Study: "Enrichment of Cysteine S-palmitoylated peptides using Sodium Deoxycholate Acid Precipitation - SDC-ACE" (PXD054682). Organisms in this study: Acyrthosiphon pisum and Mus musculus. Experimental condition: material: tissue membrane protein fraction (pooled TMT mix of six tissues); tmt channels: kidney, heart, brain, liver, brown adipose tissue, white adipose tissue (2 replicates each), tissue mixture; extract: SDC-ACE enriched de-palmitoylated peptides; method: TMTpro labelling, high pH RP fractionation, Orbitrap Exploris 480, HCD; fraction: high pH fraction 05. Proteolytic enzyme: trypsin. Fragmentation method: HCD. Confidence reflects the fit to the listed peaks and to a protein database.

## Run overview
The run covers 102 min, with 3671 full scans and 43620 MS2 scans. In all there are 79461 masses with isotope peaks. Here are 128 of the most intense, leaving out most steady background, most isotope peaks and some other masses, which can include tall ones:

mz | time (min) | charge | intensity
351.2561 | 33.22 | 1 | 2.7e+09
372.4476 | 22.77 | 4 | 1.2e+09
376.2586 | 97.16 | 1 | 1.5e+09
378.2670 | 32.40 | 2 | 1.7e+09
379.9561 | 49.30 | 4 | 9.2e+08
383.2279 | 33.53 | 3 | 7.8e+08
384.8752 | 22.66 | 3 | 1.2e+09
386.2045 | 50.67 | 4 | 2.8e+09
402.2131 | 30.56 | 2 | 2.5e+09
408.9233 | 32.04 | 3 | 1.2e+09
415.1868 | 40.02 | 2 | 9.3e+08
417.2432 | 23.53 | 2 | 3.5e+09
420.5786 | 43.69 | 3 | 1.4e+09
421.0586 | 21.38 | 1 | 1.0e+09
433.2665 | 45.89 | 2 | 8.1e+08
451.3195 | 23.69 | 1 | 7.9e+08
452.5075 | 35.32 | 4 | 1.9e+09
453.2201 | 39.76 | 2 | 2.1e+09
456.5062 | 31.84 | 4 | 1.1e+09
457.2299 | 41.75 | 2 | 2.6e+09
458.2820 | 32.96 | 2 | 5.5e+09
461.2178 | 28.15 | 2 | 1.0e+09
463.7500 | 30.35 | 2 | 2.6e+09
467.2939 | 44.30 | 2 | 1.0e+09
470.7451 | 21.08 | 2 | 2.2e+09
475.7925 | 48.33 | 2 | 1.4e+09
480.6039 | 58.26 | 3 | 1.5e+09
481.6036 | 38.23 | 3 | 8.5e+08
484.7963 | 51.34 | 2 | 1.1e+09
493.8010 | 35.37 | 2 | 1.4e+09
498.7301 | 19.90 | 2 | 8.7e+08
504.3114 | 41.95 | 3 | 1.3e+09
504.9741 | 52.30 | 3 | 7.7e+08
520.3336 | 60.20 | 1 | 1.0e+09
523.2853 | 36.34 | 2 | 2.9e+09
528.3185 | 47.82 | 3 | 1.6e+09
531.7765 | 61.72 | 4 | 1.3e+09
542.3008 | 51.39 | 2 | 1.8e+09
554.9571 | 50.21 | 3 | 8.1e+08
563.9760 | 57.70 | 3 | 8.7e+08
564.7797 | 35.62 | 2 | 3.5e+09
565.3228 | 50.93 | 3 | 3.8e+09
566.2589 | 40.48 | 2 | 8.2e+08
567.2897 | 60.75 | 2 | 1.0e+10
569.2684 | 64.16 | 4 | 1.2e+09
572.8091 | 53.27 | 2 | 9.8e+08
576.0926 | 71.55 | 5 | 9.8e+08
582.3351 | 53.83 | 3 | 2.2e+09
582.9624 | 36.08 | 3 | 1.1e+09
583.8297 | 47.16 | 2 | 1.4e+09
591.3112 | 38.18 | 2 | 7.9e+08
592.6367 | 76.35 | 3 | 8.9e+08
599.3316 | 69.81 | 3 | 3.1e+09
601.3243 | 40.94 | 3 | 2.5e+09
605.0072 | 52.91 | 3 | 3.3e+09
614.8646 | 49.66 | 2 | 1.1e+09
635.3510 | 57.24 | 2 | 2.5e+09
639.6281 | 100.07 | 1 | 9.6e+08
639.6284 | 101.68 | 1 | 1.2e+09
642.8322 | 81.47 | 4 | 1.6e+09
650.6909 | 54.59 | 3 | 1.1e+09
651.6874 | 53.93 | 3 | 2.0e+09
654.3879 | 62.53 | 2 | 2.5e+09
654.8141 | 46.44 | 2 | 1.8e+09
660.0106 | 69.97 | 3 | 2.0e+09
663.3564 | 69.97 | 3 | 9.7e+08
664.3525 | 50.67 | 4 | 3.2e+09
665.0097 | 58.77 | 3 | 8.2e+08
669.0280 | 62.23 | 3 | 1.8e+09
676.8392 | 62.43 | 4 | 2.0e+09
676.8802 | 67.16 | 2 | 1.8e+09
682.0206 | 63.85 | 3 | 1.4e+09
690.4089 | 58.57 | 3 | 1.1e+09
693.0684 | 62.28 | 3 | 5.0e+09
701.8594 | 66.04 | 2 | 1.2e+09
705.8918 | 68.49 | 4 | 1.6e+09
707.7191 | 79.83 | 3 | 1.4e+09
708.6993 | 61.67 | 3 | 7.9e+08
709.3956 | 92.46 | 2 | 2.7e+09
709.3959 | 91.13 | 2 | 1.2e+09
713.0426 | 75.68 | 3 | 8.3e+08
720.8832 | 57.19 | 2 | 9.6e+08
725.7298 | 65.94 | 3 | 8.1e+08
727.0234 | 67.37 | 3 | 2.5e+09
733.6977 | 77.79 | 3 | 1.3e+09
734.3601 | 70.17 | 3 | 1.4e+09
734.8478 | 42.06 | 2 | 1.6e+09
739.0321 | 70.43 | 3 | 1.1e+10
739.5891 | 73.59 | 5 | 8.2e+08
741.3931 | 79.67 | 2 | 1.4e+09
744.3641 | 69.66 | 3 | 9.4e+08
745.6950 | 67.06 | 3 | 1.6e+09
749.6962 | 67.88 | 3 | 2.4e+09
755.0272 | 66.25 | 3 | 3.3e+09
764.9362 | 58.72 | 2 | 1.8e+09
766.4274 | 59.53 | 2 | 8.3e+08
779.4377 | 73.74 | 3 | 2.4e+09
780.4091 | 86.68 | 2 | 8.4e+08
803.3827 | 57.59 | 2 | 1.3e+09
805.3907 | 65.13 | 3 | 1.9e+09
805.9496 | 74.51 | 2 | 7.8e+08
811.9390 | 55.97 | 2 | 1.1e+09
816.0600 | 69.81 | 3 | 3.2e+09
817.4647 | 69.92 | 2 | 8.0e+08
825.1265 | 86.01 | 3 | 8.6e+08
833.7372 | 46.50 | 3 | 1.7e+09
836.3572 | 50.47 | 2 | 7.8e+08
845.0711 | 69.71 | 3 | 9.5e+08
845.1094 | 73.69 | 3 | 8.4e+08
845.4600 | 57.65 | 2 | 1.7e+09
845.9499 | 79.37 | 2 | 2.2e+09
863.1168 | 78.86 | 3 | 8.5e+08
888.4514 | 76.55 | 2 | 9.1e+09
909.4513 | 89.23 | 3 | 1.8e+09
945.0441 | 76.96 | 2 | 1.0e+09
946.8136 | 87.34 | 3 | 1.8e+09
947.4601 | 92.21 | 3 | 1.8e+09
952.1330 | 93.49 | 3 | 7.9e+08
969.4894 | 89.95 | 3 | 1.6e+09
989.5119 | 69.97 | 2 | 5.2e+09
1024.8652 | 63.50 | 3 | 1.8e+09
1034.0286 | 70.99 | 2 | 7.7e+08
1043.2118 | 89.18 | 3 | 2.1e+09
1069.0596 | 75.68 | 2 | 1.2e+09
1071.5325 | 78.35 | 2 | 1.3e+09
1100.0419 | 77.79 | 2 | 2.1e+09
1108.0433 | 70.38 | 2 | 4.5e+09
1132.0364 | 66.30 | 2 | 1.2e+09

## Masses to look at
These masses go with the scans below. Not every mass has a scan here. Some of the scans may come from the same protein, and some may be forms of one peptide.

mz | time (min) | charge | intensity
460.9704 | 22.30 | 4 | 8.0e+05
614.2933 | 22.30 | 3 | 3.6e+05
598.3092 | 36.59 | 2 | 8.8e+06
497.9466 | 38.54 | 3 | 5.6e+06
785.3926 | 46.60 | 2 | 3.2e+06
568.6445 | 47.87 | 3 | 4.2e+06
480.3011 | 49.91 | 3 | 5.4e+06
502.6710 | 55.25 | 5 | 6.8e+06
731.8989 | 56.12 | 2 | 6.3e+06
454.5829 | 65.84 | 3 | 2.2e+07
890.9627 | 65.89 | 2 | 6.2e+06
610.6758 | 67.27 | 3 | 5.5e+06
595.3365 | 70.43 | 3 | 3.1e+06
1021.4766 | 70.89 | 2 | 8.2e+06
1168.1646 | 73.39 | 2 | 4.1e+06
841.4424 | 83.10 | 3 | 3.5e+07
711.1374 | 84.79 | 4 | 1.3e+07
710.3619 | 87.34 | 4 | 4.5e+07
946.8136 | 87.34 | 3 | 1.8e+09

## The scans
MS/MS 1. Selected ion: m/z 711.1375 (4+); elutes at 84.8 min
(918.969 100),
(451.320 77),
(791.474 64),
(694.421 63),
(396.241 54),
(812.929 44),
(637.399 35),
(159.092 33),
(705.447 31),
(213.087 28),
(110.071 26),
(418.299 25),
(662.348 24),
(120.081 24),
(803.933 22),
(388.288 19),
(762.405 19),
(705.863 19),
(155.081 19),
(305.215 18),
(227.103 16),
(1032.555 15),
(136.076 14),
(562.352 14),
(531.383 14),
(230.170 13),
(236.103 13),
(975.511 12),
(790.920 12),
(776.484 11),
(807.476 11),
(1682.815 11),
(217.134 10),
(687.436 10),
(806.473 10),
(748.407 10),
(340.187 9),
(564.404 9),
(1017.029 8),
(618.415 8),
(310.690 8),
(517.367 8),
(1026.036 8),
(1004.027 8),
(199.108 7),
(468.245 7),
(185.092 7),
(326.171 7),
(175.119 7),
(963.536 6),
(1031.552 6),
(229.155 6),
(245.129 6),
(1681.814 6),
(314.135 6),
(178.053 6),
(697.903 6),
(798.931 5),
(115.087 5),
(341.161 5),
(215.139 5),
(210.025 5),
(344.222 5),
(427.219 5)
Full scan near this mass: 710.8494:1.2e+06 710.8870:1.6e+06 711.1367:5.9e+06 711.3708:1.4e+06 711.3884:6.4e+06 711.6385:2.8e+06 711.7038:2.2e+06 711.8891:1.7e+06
Plausible peptides:
1. DDFRK[TMTpro]ELDSITPDITPGWK[TMTpro] (firm)
Protein: MICOS complex subunit Mic60 (Immt, Q8CAQ8)
Ions assigned:
- 120.081: imm(F)
- 155.081: internal PG
- 159.092: imm(W)
- 185.092: internal PD-CO
- 199.108: internal TP
- 213.087: internal PD
- 215.139: internal IT
- 305.215: tag ion
- 310.690: y2-NH3^2
- 314.135: internal TPD
- 326.171: internal PDI
- 341.161: internal PGW
- 396.241: y4^2
- 427.219: internal ITPD
- 451.320: y1
- 562.352: internal K[TMTpro]E
- 637.399: y2
- 662.348: b8^2
- 694.421: y3
- 705.863: b9^2
- 762.405: b10^2
- 791.474: y4
- 812.929: b11^2
- 918.969: b13^2
- 975.511: b14^2
- 1017.029: b15-H2O^2
- 1026.036: b15^2

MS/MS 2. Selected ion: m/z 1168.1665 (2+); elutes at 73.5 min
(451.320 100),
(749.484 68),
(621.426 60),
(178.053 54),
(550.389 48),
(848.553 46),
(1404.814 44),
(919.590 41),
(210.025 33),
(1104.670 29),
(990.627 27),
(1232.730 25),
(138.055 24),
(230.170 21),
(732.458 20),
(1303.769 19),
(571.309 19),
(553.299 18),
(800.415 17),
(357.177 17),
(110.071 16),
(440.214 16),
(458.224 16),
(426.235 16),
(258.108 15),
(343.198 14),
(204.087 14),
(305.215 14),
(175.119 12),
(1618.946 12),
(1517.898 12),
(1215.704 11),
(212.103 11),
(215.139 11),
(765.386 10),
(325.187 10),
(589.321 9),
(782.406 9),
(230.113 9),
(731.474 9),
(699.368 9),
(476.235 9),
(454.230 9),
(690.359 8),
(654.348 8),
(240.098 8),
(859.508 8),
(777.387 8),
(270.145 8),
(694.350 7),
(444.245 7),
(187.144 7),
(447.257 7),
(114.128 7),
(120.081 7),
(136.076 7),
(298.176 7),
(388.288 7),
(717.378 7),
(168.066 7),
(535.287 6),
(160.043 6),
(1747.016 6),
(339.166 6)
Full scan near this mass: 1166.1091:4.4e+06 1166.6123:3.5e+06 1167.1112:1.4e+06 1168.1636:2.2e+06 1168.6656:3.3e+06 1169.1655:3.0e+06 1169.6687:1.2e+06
Plausible peptides:
1. TSSVTLQTITAQNAAVQAVK[TMTpro] (firm)
Protein: MICOS complex subunit Mic60 (Immt, Q8CAQ8)
Ions assigned:
- 187.144: internal TL-CO
- 212.103: internal QT-H2O
- 215.139: internal TL
- 230.113: internal QT
- 258.108: b3-H2O
- 305.215: tag ion
- 325.187: internal TLQ-H2O
- 343.198: internal TLQ
- 357.177: b4-H2O
- 444.245: internal TLQT
- 451.320: y1
- 458.224: b5-H2O
- 476.235: b5
- 550.389: y2
- 571.309: b6-H2O
- 589.321: b6
- 621.426: y3
- 699.368: b7-H2O
- 717.378: b7
- 731.474: y4-H2O
- 732.458: y4-NH3
- 749.484: y4
- 800.415: b8-H2O
- 848.553: y5
- 919.590: y6
- 990.627: y7
- 1104.670: y8
- 1215.704: y9-NH3
- 1232.730: y9
- 1303.769: y10
- 1404.814: y11
- 1517.898: y12
- 1618.946: y13
- 1747.016: y14

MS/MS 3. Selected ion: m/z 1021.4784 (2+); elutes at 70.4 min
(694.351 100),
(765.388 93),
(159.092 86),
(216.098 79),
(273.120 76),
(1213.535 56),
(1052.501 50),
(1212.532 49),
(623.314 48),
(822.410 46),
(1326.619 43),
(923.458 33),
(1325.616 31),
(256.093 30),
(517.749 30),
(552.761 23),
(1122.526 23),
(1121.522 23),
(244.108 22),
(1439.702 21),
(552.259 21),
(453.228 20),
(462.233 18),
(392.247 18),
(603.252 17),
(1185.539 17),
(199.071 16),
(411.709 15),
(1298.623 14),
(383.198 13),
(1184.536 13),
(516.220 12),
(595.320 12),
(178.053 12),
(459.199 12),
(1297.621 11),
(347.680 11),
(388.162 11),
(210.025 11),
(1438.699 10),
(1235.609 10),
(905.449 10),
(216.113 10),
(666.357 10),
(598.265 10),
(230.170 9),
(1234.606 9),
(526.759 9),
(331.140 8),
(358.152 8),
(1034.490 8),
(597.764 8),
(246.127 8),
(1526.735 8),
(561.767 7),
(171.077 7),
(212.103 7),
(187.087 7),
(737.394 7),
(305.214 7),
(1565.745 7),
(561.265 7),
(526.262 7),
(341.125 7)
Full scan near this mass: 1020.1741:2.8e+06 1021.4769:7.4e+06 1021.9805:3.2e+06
Plausible peptides: no confident match

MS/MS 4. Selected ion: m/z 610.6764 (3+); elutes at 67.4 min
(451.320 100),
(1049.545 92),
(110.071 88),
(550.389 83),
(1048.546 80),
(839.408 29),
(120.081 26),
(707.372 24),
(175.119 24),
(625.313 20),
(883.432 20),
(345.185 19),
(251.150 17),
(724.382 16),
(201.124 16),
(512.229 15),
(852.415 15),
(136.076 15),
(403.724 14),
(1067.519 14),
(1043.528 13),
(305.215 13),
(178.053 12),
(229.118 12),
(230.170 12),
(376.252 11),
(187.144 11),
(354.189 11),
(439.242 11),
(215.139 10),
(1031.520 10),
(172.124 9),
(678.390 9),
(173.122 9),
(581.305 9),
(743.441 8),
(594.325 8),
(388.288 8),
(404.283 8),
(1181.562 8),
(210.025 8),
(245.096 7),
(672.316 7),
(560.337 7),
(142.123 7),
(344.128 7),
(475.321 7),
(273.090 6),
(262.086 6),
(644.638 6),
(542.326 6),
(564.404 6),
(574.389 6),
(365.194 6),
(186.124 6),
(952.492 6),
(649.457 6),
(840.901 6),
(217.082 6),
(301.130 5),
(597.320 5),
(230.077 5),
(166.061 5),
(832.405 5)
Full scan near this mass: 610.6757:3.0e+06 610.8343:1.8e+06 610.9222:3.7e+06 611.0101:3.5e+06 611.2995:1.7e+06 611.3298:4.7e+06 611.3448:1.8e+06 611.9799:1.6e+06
Plausible peptides:
1. LHNM[Oxidation]IVDLDNVVK[TMTpro] (firm)
Protein: MICOS complex subunit Mic60 (Immt, Q8CAQ8)
Ions assigned:
- 110.071: imm(H)
- 251.150: b2
- 305.215: tag ion
- 365.194: b3
- 451.320: y1
- 512.229: b4
- 550.389: y2
- 597.320: a5
- 625.313: b5
- 649.457: y3
- 724.382: b6
- 839.408: b7
- 952.492: b8
- 1067.519: b9
- 1181.562: b10

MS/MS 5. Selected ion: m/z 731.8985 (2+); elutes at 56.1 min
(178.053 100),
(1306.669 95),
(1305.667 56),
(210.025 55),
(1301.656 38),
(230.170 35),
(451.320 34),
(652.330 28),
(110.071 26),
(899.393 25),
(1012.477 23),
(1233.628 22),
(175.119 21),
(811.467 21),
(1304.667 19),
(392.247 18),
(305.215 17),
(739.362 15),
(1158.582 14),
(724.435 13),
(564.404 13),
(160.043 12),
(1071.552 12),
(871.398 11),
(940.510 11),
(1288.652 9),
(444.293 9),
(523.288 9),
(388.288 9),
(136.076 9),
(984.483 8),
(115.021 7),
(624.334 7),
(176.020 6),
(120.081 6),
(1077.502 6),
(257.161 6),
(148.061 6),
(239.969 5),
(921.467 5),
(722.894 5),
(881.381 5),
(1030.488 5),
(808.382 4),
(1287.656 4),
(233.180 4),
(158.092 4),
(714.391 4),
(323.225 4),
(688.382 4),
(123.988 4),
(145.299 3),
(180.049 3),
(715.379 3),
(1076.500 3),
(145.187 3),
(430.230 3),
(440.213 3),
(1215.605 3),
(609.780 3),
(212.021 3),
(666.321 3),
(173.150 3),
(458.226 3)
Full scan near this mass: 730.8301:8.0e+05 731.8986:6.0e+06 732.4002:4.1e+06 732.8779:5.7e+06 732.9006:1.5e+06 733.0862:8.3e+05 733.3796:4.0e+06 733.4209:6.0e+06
Plausible peptides:
1. [TMTpro]-SMESC[Carbamidomethyl]LK[TMTpro] (firm)
Protein: Nck-associated protein 1-like (Nckap1l, Q8K1X4)
Ions assigned:
- 305.215: tag ion
- 392.247: b1
- 451.320: y1
- 523.288: b2
- 564.404: y2
- 624.334: a3
- 652.330: b3
- 722.894: parent-H2O^2
- 724.435: y3
- 739.362: b4
- 811.467: y4
- 871.398: a5
- 881.381: b5-H2O
- 899.393: b5
- 940.510: y5
- 984.483: a6
- 1012.477: b6
- 1071.552: y6

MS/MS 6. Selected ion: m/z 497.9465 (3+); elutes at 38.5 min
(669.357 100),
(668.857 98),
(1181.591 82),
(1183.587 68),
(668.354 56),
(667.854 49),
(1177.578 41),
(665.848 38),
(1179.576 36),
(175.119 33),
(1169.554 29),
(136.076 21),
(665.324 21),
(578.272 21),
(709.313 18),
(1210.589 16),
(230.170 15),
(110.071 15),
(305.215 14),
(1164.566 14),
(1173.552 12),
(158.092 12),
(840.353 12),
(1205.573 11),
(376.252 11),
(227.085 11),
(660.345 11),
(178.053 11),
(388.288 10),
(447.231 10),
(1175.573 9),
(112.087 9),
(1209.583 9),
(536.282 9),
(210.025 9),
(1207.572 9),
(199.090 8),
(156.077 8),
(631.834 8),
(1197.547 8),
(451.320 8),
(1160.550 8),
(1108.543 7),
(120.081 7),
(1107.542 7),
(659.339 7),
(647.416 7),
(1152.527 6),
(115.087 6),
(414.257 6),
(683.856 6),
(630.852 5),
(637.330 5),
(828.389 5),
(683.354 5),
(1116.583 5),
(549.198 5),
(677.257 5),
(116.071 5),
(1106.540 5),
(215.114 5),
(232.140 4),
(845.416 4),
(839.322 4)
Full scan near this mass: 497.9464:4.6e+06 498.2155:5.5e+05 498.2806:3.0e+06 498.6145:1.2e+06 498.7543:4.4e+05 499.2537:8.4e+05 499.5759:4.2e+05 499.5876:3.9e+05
Plausible peptides:
1. [TMTpro]-AC[Carbamidomethyl]EYK[TMTpro]GR (good)
Protein: Kininogen, LMW (Q7M084)
Ions assigned:
- 112.087: imm(R-NH3)
- 136.076: imm(Y)
- 158.092: y1-NH3
- 175.119: y1
- 215.114: y2-NH3
- 232.140: y2
- 305.215: tag ion
- 376.252: b1
- 414.257: y4^2
- 536.282: b2
- 630.852: b5^2
- 637.330: a3
- 647.416: y3-NH3
- 665.324: b3
- 828.389: b4
- 1116.583: y6

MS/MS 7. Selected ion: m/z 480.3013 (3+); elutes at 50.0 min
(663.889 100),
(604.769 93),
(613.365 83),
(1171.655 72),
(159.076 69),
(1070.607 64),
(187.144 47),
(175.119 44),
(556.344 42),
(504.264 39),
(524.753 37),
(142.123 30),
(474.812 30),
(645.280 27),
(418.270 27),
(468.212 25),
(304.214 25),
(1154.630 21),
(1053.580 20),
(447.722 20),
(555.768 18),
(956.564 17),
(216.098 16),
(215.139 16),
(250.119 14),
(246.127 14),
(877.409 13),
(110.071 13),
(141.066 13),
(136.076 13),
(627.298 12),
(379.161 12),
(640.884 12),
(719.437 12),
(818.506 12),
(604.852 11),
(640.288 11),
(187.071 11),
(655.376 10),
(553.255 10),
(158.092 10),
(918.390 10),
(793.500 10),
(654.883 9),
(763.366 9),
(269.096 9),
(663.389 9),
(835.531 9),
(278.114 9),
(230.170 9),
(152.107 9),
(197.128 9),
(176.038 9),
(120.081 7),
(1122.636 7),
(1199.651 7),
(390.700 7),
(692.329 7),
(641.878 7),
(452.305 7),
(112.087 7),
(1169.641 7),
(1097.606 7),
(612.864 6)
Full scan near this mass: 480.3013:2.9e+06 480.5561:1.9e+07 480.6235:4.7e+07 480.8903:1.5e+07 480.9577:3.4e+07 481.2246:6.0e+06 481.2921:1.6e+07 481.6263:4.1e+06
Plausible peptides:
1. [TMTpro]-EGVLEK[TMTpro]R (tentative)
2. [TMTpro]-EGLVEK[TMTpro]R (speculative)
Two adjacent residues could be the other way round.
Protein: Pleckstrin homology-like domain family A member 3 (Phlda3, Q9WV95) (or a close relative), if the peptide is right
Ions assigned (first sequence):
- 112.087: imm(R-NH3)
- 158.092: y1-NH3
- 175.119: y1
- 304.214: y2^2
- 474.812: y5^2
- 719.437: y3-NH3

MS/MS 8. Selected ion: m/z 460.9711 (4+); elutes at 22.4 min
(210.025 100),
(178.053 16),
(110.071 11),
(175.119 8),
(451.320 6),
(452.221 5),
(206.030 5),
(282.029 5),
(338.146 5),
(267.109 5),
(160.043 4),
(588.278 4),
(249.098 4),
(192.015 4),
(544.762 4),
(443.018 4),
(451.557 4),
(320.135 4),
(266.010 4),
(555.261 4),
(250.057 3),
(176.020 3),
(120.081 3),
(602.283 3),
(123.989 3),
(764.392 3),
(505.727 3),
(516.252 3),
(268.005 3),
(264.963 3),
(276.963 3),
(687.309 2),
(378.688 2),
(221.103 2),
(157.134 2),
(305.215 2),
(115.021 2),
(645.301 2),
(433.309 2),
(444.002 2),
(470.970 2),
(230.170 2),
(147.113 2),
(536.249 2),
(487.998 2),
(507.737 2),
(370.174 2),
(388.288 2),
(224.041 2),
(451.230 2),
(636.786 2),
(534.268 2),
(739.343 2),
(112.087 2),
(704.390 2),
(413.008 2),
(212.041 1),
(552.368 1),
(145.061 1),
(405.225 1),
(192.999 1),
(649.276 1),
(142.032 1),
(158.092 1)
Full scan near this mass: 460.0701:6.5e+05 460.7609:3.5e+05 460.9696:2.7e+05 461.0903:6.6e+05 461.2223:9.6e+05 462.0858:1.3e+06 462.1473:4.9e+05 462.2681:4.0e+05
Plausible peptides:
1. EHAITNSGQFHC[Carbamidomethyl]QRR (firm)
Protein: Nck-associated protein 1-like (Nckap1l, Q8K1X4)
Ions assigned:
- 110.071: imm(H)
- 112.087: imm(R-NH3)
- 120.081: imm(F)
- 158.092: y1-NH3
- 175.119: y1
- 249.098: b2-H2O
- 267.109: b2
- 320.135: b3-H2O
- 338.146: b3
- 370.174: y5-NH3^2
- 378.688: y5^2
- 451.230: b4
- 452.221: y6^2
- 507.737: y7-NH3^2
- 516.252: y7^2
- 534.268: b5-H2O
- 536.249: y8-NH3^2
- 544.762: y8^2
- 588.278: y9^2
- 602.283: y4-NH3
- 636.786: y10-NH3^2
- 645.301: y10^2
- 687.309: y11-NH3^2
- 739.343: y5-NH3

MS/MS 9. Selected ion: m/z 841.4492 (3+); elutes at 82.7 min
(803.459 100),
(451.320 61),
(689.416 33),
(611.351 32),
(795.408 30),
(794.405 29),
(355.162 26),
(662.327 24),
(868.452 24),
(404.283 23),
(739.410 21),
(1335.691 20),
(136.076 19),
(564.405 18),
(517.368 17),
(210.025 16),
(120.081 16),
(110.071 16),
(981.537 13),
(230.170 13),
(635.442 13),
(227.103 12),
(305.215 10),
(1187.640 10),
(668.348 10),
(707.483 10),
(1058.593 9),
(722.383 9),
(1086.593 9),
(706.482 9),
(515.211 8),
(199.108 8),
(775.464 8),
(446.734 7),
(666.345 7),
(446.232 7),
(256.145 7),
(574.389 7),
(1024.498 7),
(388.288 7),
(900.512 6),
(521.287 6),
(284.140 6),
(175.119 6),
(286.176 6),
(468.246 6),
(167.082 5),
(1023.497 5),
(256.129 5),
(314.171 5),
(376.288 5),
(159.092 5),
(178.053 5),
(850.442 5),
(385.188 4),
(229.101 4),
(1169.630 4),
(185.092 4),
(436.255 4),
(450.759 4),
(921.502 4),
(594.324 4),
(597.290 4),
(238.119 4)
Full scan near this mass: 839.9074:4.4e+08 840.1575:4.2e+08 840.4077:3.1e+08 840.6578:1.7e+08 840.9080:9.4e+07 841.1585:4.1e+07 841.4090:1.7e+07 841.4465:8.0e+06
Plausible peptides:
1. [TMTpro]-VIGDNPWTPEQLEQC[Carbamidomethyl]K[TMTpro] (firm)
Protein: Proteasome adapter and scaffold protein ECM29 (Ecpas, Q6PDI5)
Ions assigned:
- 159.092: imm(W)
- 199.108: internal TP
- 227.103: internal PE
- 256.145: internal PW-CO
- 284.140: internal PW
- 305.215: tag ion
- 355.162: internal PEQ
- 376.288: a1
- 385.188: internal PWT
- 404.283: b1
- 451.320: y1
- 468.246: internal PEQL
- 517.368: b2
- 574.389: b3
- 594.324: y2-NH3
- 597.290: internal PEQLE
- 611.351: y2
- 668.348: y8^2
- 689.416: b4
- 722.383: y3-NH3
- 739.410: y3
- 775.464: a5
- 803.459: b5
- 850.442: y4-H2O
- 868.452: y4
- 900.512: b6
- 981.537: y5
- 1058.593: a7
- 1086.593: b7
- 1169.630: b8-H2O
- 1187.640: b8
- 1335.691: y8

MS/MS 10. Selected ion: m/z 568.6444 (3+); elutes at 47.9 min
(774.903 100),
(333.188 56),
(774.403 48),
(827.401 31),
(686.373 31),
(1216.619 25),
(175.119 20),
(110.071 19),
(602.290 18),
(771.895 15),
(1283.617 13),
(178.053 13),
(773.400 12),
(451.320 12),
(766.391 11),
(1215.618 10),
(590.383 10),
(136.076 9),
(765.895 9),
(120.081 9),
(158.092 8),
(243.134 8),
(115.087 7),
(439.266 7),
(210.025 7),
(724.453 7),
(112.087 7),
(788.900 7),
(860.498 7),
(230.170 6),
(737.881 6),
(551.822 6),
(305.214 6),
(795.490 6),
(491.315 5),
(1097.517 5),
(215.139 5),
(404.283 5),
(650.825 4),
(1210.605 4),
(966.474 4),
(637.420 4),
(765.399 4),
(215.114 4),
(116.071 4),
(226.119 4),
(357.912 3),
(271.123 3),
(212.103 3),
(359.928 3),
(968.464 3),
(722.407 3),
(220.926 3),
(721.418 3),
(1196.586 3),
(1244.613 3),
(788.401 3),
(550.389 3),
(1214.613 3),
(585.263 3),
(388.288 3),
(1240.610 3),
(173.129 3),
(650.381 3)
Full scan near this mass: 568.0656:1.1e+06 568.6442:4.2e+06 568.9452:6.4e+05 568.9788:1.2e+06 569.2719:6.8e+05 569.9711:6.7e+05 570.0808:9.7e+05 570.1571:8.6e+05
Plausible peptides:
1. [TMTpro]-VSVMRPQPGDTGR (firm)
Protein: Anthrax toxin receptor 1 (Antxr1, Q9CZ52)
Ions assigned:
- 112.087: imm(R-NH3)
- 158.092: y1-NH3
- 175.119: y1
- 215.114: y2-NH3
- 305.214: tag ion
- 333.188: y3
- 404.283: b1
- 439.266: b5^2
- 491.315: b2
- 551.822: b7^2
- 585.263: y6-NH3
- 590.383: b3
- 602.290: y6
- 650.825: y12^2
- 686.373: b10^2
- 721.418: b4
- 827.401: y8
- 860.498: b5-NH3
- 966.474: y9-NH3
- 1097.517: y10-NH3
- 1196.586: y11-NH3
- 1283.617: y12-NH3

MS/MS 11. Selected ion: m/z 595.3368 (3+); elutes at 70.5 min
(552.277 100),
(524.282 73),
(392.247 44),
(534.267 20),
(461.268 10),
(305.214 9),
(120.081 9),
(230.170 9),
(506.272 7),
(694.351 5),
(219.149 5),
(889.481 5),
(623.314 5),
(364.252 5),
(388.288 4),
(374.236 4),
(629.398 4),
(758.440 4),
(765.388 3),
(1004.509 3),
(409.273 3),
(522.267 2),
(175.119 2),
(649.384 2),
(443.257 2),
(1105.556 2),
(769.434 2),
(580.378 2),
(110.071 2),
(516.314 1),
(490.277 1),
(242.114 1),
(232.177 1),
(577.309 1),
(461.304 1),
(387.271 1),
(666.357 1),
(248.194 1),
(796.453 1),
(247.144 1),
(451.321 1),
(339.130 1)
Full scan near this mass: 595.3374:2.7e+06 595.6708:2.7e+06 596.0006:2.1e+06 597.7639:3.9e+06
Plausible peptides:
1. VFK[TMTpro]TDMELEVLR (good)
Protein: Xaa-Pro dipeptidase (Pepd, Q11136)
Ions assigned:
- 120.081: imm(F)
- 175.119: y1
- 219.149: a2
- 247.144: b2
- 305.214: tag ion
- 387.271: y3
- 516.314: y4
- 629.398: y5
- 758.440: y6
- 769.434: y10^2
- 889.481: y7
- 1004.509: y8
- 1105.556: y9

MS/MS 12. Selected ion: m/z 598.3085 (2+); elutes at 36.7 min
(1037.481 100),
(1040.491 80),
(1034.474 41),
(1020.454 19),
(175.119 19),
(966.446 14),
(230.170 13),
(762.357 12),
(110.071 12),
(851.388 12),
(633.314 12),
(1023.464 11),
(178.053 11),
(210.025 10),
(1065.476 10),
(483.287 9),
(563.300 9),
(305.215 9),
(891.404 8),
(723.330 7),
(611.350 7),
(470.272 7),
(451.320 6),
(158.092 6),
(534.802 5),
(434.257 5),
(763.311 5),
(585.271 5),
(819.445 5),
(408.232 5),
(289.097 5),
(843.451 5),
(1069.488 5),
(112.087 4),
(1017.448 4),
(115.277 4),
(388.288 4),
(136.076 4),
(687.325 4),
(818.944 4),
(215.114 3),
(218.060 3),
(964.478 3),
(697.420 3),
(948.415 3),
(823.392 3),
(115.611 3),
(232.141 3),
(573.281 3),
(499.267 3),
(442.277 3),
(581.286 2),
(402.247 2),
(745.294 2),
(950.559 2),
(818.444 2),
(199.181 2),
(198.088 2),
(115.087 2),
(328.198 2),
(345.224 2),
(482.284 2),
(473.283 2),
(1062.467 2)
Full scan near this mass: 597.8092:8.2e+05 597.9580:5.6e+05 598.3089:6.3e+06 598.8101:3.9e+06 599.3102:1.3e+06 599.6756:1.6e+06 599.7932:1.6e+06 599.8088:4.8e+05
Plausible peptides:
1. [TMTpro]-EEC[Carbamidomethyl]QLGR (firm)
Protein: Tetraspanin-18 (Tspan18, Q80WR1)
Ions assigned:
- 112.087: imm(R-NH3)
- 158.092: y1-NH3
- 175.119: y1
- 215.114: y2-NH3
- 232.141: y2
- 305.215: tag ion
- 328.198: y3-NH3
- 345.224: y3
- 434.257: b1
- 473.283: y4
- 563.300: b2
- 633.314: y5
- 723.330: b3
- 762.357: y6
- 823.392: a4
- 851.388: b4
- 964.478: b5

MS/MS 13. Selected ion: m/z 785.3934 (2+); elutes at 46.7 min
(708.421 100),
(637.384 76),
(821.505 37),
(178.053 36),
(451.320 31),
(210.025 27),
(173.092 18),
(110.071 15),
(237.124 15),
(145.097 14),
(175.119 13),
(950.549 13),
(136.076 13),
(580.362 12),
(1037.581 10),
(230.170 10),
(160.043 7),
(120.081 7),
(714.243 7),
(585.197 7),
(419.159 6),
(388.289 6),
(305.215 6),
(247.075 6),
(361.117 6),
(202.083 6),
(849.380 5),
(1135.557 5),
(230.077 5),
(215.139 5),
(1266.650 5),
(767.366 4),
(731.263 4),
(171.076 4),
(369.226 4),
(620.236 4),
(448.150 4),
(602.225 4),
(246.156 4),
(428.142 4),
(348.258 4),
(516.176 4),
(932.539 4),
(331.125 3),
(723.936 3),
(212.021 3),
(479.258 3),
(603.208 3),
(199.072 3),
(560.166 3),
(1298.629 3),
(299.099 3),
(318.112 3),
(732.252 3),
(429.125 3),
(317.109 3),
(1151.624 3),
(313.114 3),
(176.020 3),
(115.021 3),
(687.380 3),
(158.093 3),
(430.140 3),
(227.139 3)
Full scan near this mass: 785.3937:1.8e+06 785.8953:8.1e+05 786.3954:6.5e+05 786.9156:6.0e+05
Plausible peptides:
1. TAMDNSEIAGEK[TMTpro] (firm)
Protein: MICOS complex subunit Mic60 (Immt, Q8CAQ8)
Ions assigned:
- 145.097: a2
- 173.092: b2
- 202.083: internal NS
- 230.077: internal DN
- 247.075: internal MD
- 299.099: internal DNS-H2O
- 305.215: tag ion
- 313.114: internal NSE-H2O
- 317.109: internal DNS
- 318.112: internal AMD
- 331.125: internal NSE
- 361.117: internal MDN
- 419.159: b4
- 448.150: internal MDNS
- 451.320: y1
- 516.176: b5-NH3
- 580.362: y2
- 602.225: b6-H2O
- 603.208: b6-NH3
- 620.236: b6
- 637.384: y3
- 708.421: y4
- 731.263: b7-H2O
- 732.252: b7-NH3
- 821.505: y5
- 932.539: y6-H2O
- 950.549: y6
- 1037.581: y7
- 1151.624: y8
- 1266.650: y9

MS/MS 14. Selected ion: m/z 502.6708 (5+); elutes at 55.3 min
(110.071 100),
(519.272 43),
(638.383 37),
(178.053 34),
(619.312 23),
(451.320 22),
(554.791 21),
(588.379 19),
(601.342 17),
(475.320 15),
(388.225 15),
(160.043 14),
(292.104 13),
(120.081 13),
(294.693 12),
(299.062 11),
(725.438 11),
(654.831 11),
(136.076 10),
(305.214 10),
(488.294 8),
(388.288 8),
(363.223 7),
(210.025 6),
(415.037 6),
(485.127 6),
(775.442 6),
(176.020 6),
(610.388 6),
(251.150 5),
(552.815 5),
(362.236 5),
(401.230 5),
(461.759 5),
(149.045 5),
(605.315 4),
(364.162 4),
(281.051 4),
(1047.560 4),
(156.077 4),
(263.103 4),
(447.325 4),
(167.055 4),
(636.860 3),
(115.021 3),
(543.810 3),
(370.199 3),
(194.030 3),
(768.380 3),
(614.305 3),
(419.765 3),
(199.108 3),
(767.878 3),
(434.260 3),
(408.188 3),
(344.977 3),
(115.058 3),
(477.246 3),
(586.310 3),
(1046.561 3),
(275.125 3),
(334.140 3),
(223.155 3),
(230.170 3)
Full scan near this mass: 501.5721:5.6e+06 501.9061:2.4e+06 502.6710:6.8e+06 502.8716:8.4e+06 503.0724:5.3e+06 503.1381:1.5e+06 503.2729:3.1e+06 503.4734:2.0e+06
Plausible peptides:
1. [TMTpro]-GLYHFDAEAPEHLHHK[TMTpro] (firm)
Protein: Nebulette (Nebl, Q0II04)
Ions assigned:
- 110.071: imm(H)
- 120.081: imm(F)
- 136.076: imm(Y)
- 223.155: internal HL-CO
- 251.150: internal HL
- 263.103: internal FD
- 275.125: internal HH
- 294.693: y2^2
- 305.214: tag ion
- 334.140: internal FDA
- 362.236: b1
- 363.223: y3^2
- 364.162: internal PEH
- 388.225: b4^2
- 401.230: y7^3
- 419.765: y4^2
- 447.325: a2
- 451.320: y1
- 461.759: b5^2
- 475.320: b2
- 477.246: internal PEHL
- 488.294: y5^2
- 519.272: b6^2
- 543.810: y6-H2O^2
- 552.815: y6^2
- 554.791: b7^2
- 588.379: y2
- 601.342: y7^2
- 610.388: a3
- 614.305: internal PEHLH
- 619.312: b8^2
- 636.860: y8^2
- 638.383: b3
- 654.831: b9^2
- 725.438: y3
- 767.878: b11^2
- 768.380: b11^2 13C
- 775.442: b4

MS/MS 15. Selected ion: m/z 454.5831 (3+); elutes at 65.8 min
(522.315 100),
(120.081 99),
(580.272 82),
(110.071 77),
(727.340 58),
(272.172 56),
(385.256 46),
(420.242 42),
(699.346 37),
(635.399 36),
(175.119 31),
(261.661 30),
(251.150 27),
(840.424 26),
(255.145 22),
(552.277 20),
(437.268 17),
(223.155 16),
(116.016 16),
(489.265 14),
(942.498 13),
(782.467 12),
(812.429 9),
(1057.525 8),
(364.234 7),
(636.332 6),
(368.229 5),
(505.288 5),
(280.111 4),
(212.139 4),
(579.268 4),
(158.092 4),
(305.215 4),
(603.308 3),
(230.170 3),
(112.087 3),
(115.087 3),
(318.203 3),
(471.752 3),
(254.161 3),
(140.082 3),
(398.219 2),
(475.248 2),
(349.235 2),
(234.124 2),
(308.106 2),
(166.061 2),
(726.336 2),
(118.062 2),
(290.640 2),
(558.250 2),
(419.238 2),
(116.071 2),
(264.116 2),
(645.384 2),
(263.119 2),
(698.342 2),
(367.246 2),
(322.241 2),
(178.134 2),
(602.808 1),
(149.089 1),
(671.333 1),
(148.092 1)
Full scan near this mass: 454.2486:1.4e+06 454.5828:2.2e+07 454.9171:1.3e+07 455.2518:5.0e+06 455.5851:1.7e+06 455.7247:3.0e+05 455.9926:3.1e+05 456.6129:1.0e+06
Plausible peptides:
1. [TMTpro]-DC[Carbamidomethyl]FLHLPR (firm)
Protein: Peroxisomal ATPase PEX1 (Pex1, Q5BL07)
Ions assigned:
- 110.071: imm(H)
- 112.087: imm(R-NH3)
- 120.081: imm(F)
- 158.092: y1-NH3
- 175.119: y1
- 223.155: internal LH-CO
- 251.150: internal LH
- 254.161: y2-H2O
- 255.145: y2-NH3
- 261.661: y4^2
- 272.172: y2
- 280.111: internal C[Carbamidomethyl]F-CO
- 305.215: tag ion
- 308.106: internal C[Carbamidomethyl]F
- 318.203: y5^2
- 364.234: internal LHL
- 367.246: y3-H2O
- 368.229: y3-NH3
- 385.256: y3
- 398.219: internal FLH
- 420.242: b1
- 471.752: y7^2
- 505.288: y4-NH3
- 522.315: y4
- 552.277: a2
- 558.250: internal C[Carbamidomethyl]FLH
- 580.272: b2
- 635.399: y5
- 699.346: a3
- 727.340: b3
- 782.467: y6
- 812.429: a4
- 840.424: b4
- 942.498: y7

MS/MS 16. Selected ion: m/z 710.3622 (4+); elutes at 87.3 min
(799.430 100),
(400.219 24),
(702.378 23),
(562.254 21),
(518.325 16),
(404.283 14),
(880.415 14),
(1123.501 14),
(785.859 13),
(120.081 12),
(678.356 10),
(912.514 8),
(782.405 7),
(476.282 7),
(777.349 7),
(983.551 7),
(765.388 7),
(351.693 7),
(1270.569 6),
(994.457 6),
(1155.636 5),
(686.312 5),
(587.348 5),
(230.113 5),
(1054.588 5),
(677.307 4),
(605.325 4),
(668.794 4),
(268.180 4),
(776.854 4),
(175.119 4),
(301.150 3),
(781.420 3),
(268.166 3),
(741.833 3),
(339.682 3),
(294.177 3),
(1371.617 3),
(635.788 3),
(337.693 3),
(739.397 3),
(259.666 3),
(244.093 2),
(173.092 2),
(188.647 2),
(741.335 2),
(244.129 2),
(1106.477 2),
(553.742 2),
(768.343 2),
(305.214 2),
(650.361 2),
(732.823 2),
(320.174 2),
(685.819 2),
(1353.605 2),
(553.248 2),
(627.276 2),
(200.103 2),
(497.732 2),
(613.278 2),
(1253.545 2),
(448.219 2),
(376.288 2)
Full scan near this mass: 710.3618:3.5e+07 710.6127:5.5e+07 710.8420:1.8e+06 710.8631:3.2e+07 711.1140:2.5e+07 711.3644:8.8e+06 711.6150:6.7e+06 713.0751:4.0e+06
Plausible peptides:
1. [TMTpro]-VNC[Carbamidomethyl]SDNEFTQALTAAIPPESLTR (firm)
Protein: MICOS complex subunit Mic60 (Immt, Q8CAQ8)
Ions assigned:
- 120.081: imm(F)
- 173.092: internal TA
- 175.119: y1
- 200.103: internal QA
- 230.113: internal TQ
- 244.093: internal NE
- 244.129: internal TAA
- 301.150: internal TQA
- 305.214: tag ion
- 351.693: y6^2
- 376.288: a1
- 400.219: y7^2
- 404.283: b1
- 448.219: internal FTQA
- 476.282: y4
- 518.325: b2
- 605.325: y5
- 650.361: a3
- 678.356: b3
- 702.378: y6
- 765.388: b4
- 781.420: y7-H2O
- 782.405: y7-NH3
- 799.430: y7
- 880.415: b5
- 912.514: y8
- 983.551: y9
- 994.457: b6
- 1054.588: y10
- 1106.477: b7-NH3
- 1123.501: b7
- 1155.636: y11
- 1253.545: b8-NH3
- 1270.569: b8
- 1353.605: b9-H2O
- 1371.617: b9

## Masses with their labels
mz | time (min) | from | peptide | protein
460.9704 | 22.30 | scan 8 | EHAITNSGQFHC[Carbamidomethyl]QRR | Nckap1l
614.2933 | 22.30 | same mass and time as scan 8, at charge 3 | EHAITNSGQFHC[Carbamidomethyl]QRR | Nckap1l
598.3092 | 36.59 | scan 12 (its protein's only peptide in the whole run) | [TMTpro]-EEC[Carbamidomethyl]QLGR | Tspan18 (rests on one peptide)
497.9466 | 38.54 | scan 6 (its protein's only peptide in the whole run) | [TMTpro]-AC[Carbamidomethyl]EYK[TMTpro]GR | Kininogen, LMW (Q7M084) (rests on one peptide)
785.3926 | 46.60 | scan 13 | TAMDNSEIAGEK[TMTpro] | Immt
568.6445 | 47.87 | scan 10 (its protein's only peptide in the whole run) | [TMTpro]-VSVMRPQPGDTGR | Antxr1 (rests on one peptide)
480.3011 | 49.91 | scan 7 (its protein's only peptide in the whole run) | [TMTpro]-EGVLEK[TMTpro]R (uncertain) | Phlda3 (or a close relative), if the peptide is right (rests on one peptide)
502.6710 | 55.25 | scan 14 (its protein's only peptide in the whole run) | [TMTpro]-GLYHFDAEAPEHLHHK[TMTpro] | Nebl (rests on one peptide)
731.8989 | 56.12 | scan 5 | [TMTpro]-SMESC[Carbamidomethyl]LK[TMTpro] | Nckap1l
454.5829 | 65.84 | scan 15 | [TMTpro]-DC[Carbamidomethyl]FLHLPR | Pex1
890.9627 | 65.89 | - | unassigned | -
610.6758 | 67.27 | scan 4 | LHNM[Oxidation]IVDLDNVVK[TMTpro] | Immt
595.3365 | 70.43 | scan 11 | VFK[TMTpro]TDMELEVLR | Pepd
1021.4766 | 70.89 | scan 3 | unassigned | -
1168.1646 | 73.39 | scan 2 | TSSVTLQTITAQNAAVQAVK[TMTpro] | Immt
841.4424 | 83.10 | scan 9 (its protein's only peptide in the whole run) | [TMTpro]-VIGDNPWTPEQLEQC[Carbamidomethyl]K[TMTpro] | Ecpas (rests on one peptide)
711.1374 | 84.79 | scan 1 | DDFRK[TMTpro]ELDSITPDITPGWK[TMTpro] | Immt
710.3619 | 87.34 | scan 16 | [TMTpro]-VNC[Carbamidomethyl]SDNEFTQALTAAIPPESLTR | Immt
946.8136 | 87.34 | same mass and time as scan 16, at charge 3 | [TMTpro]-VNC[Carbamidomethyl]SDNEFTQALTAAIPPESLTR | Immt

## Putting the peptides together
- Scans 1, 2, 4, 13 and 16: 5 peptides of MICOS complex subunit Mic60 (Immt, Q8CAQ8). These scans cover residues 230-249, 257-268, 330-342, 366-384 and 600-622 of its 757 residues.
- Scans 5 and 8: 2 peptides of Nck-associated protein 1-like (Nckap1l, Q8K1X4). These scans cover residues 50-56 and 327-341 of its 1134 residues.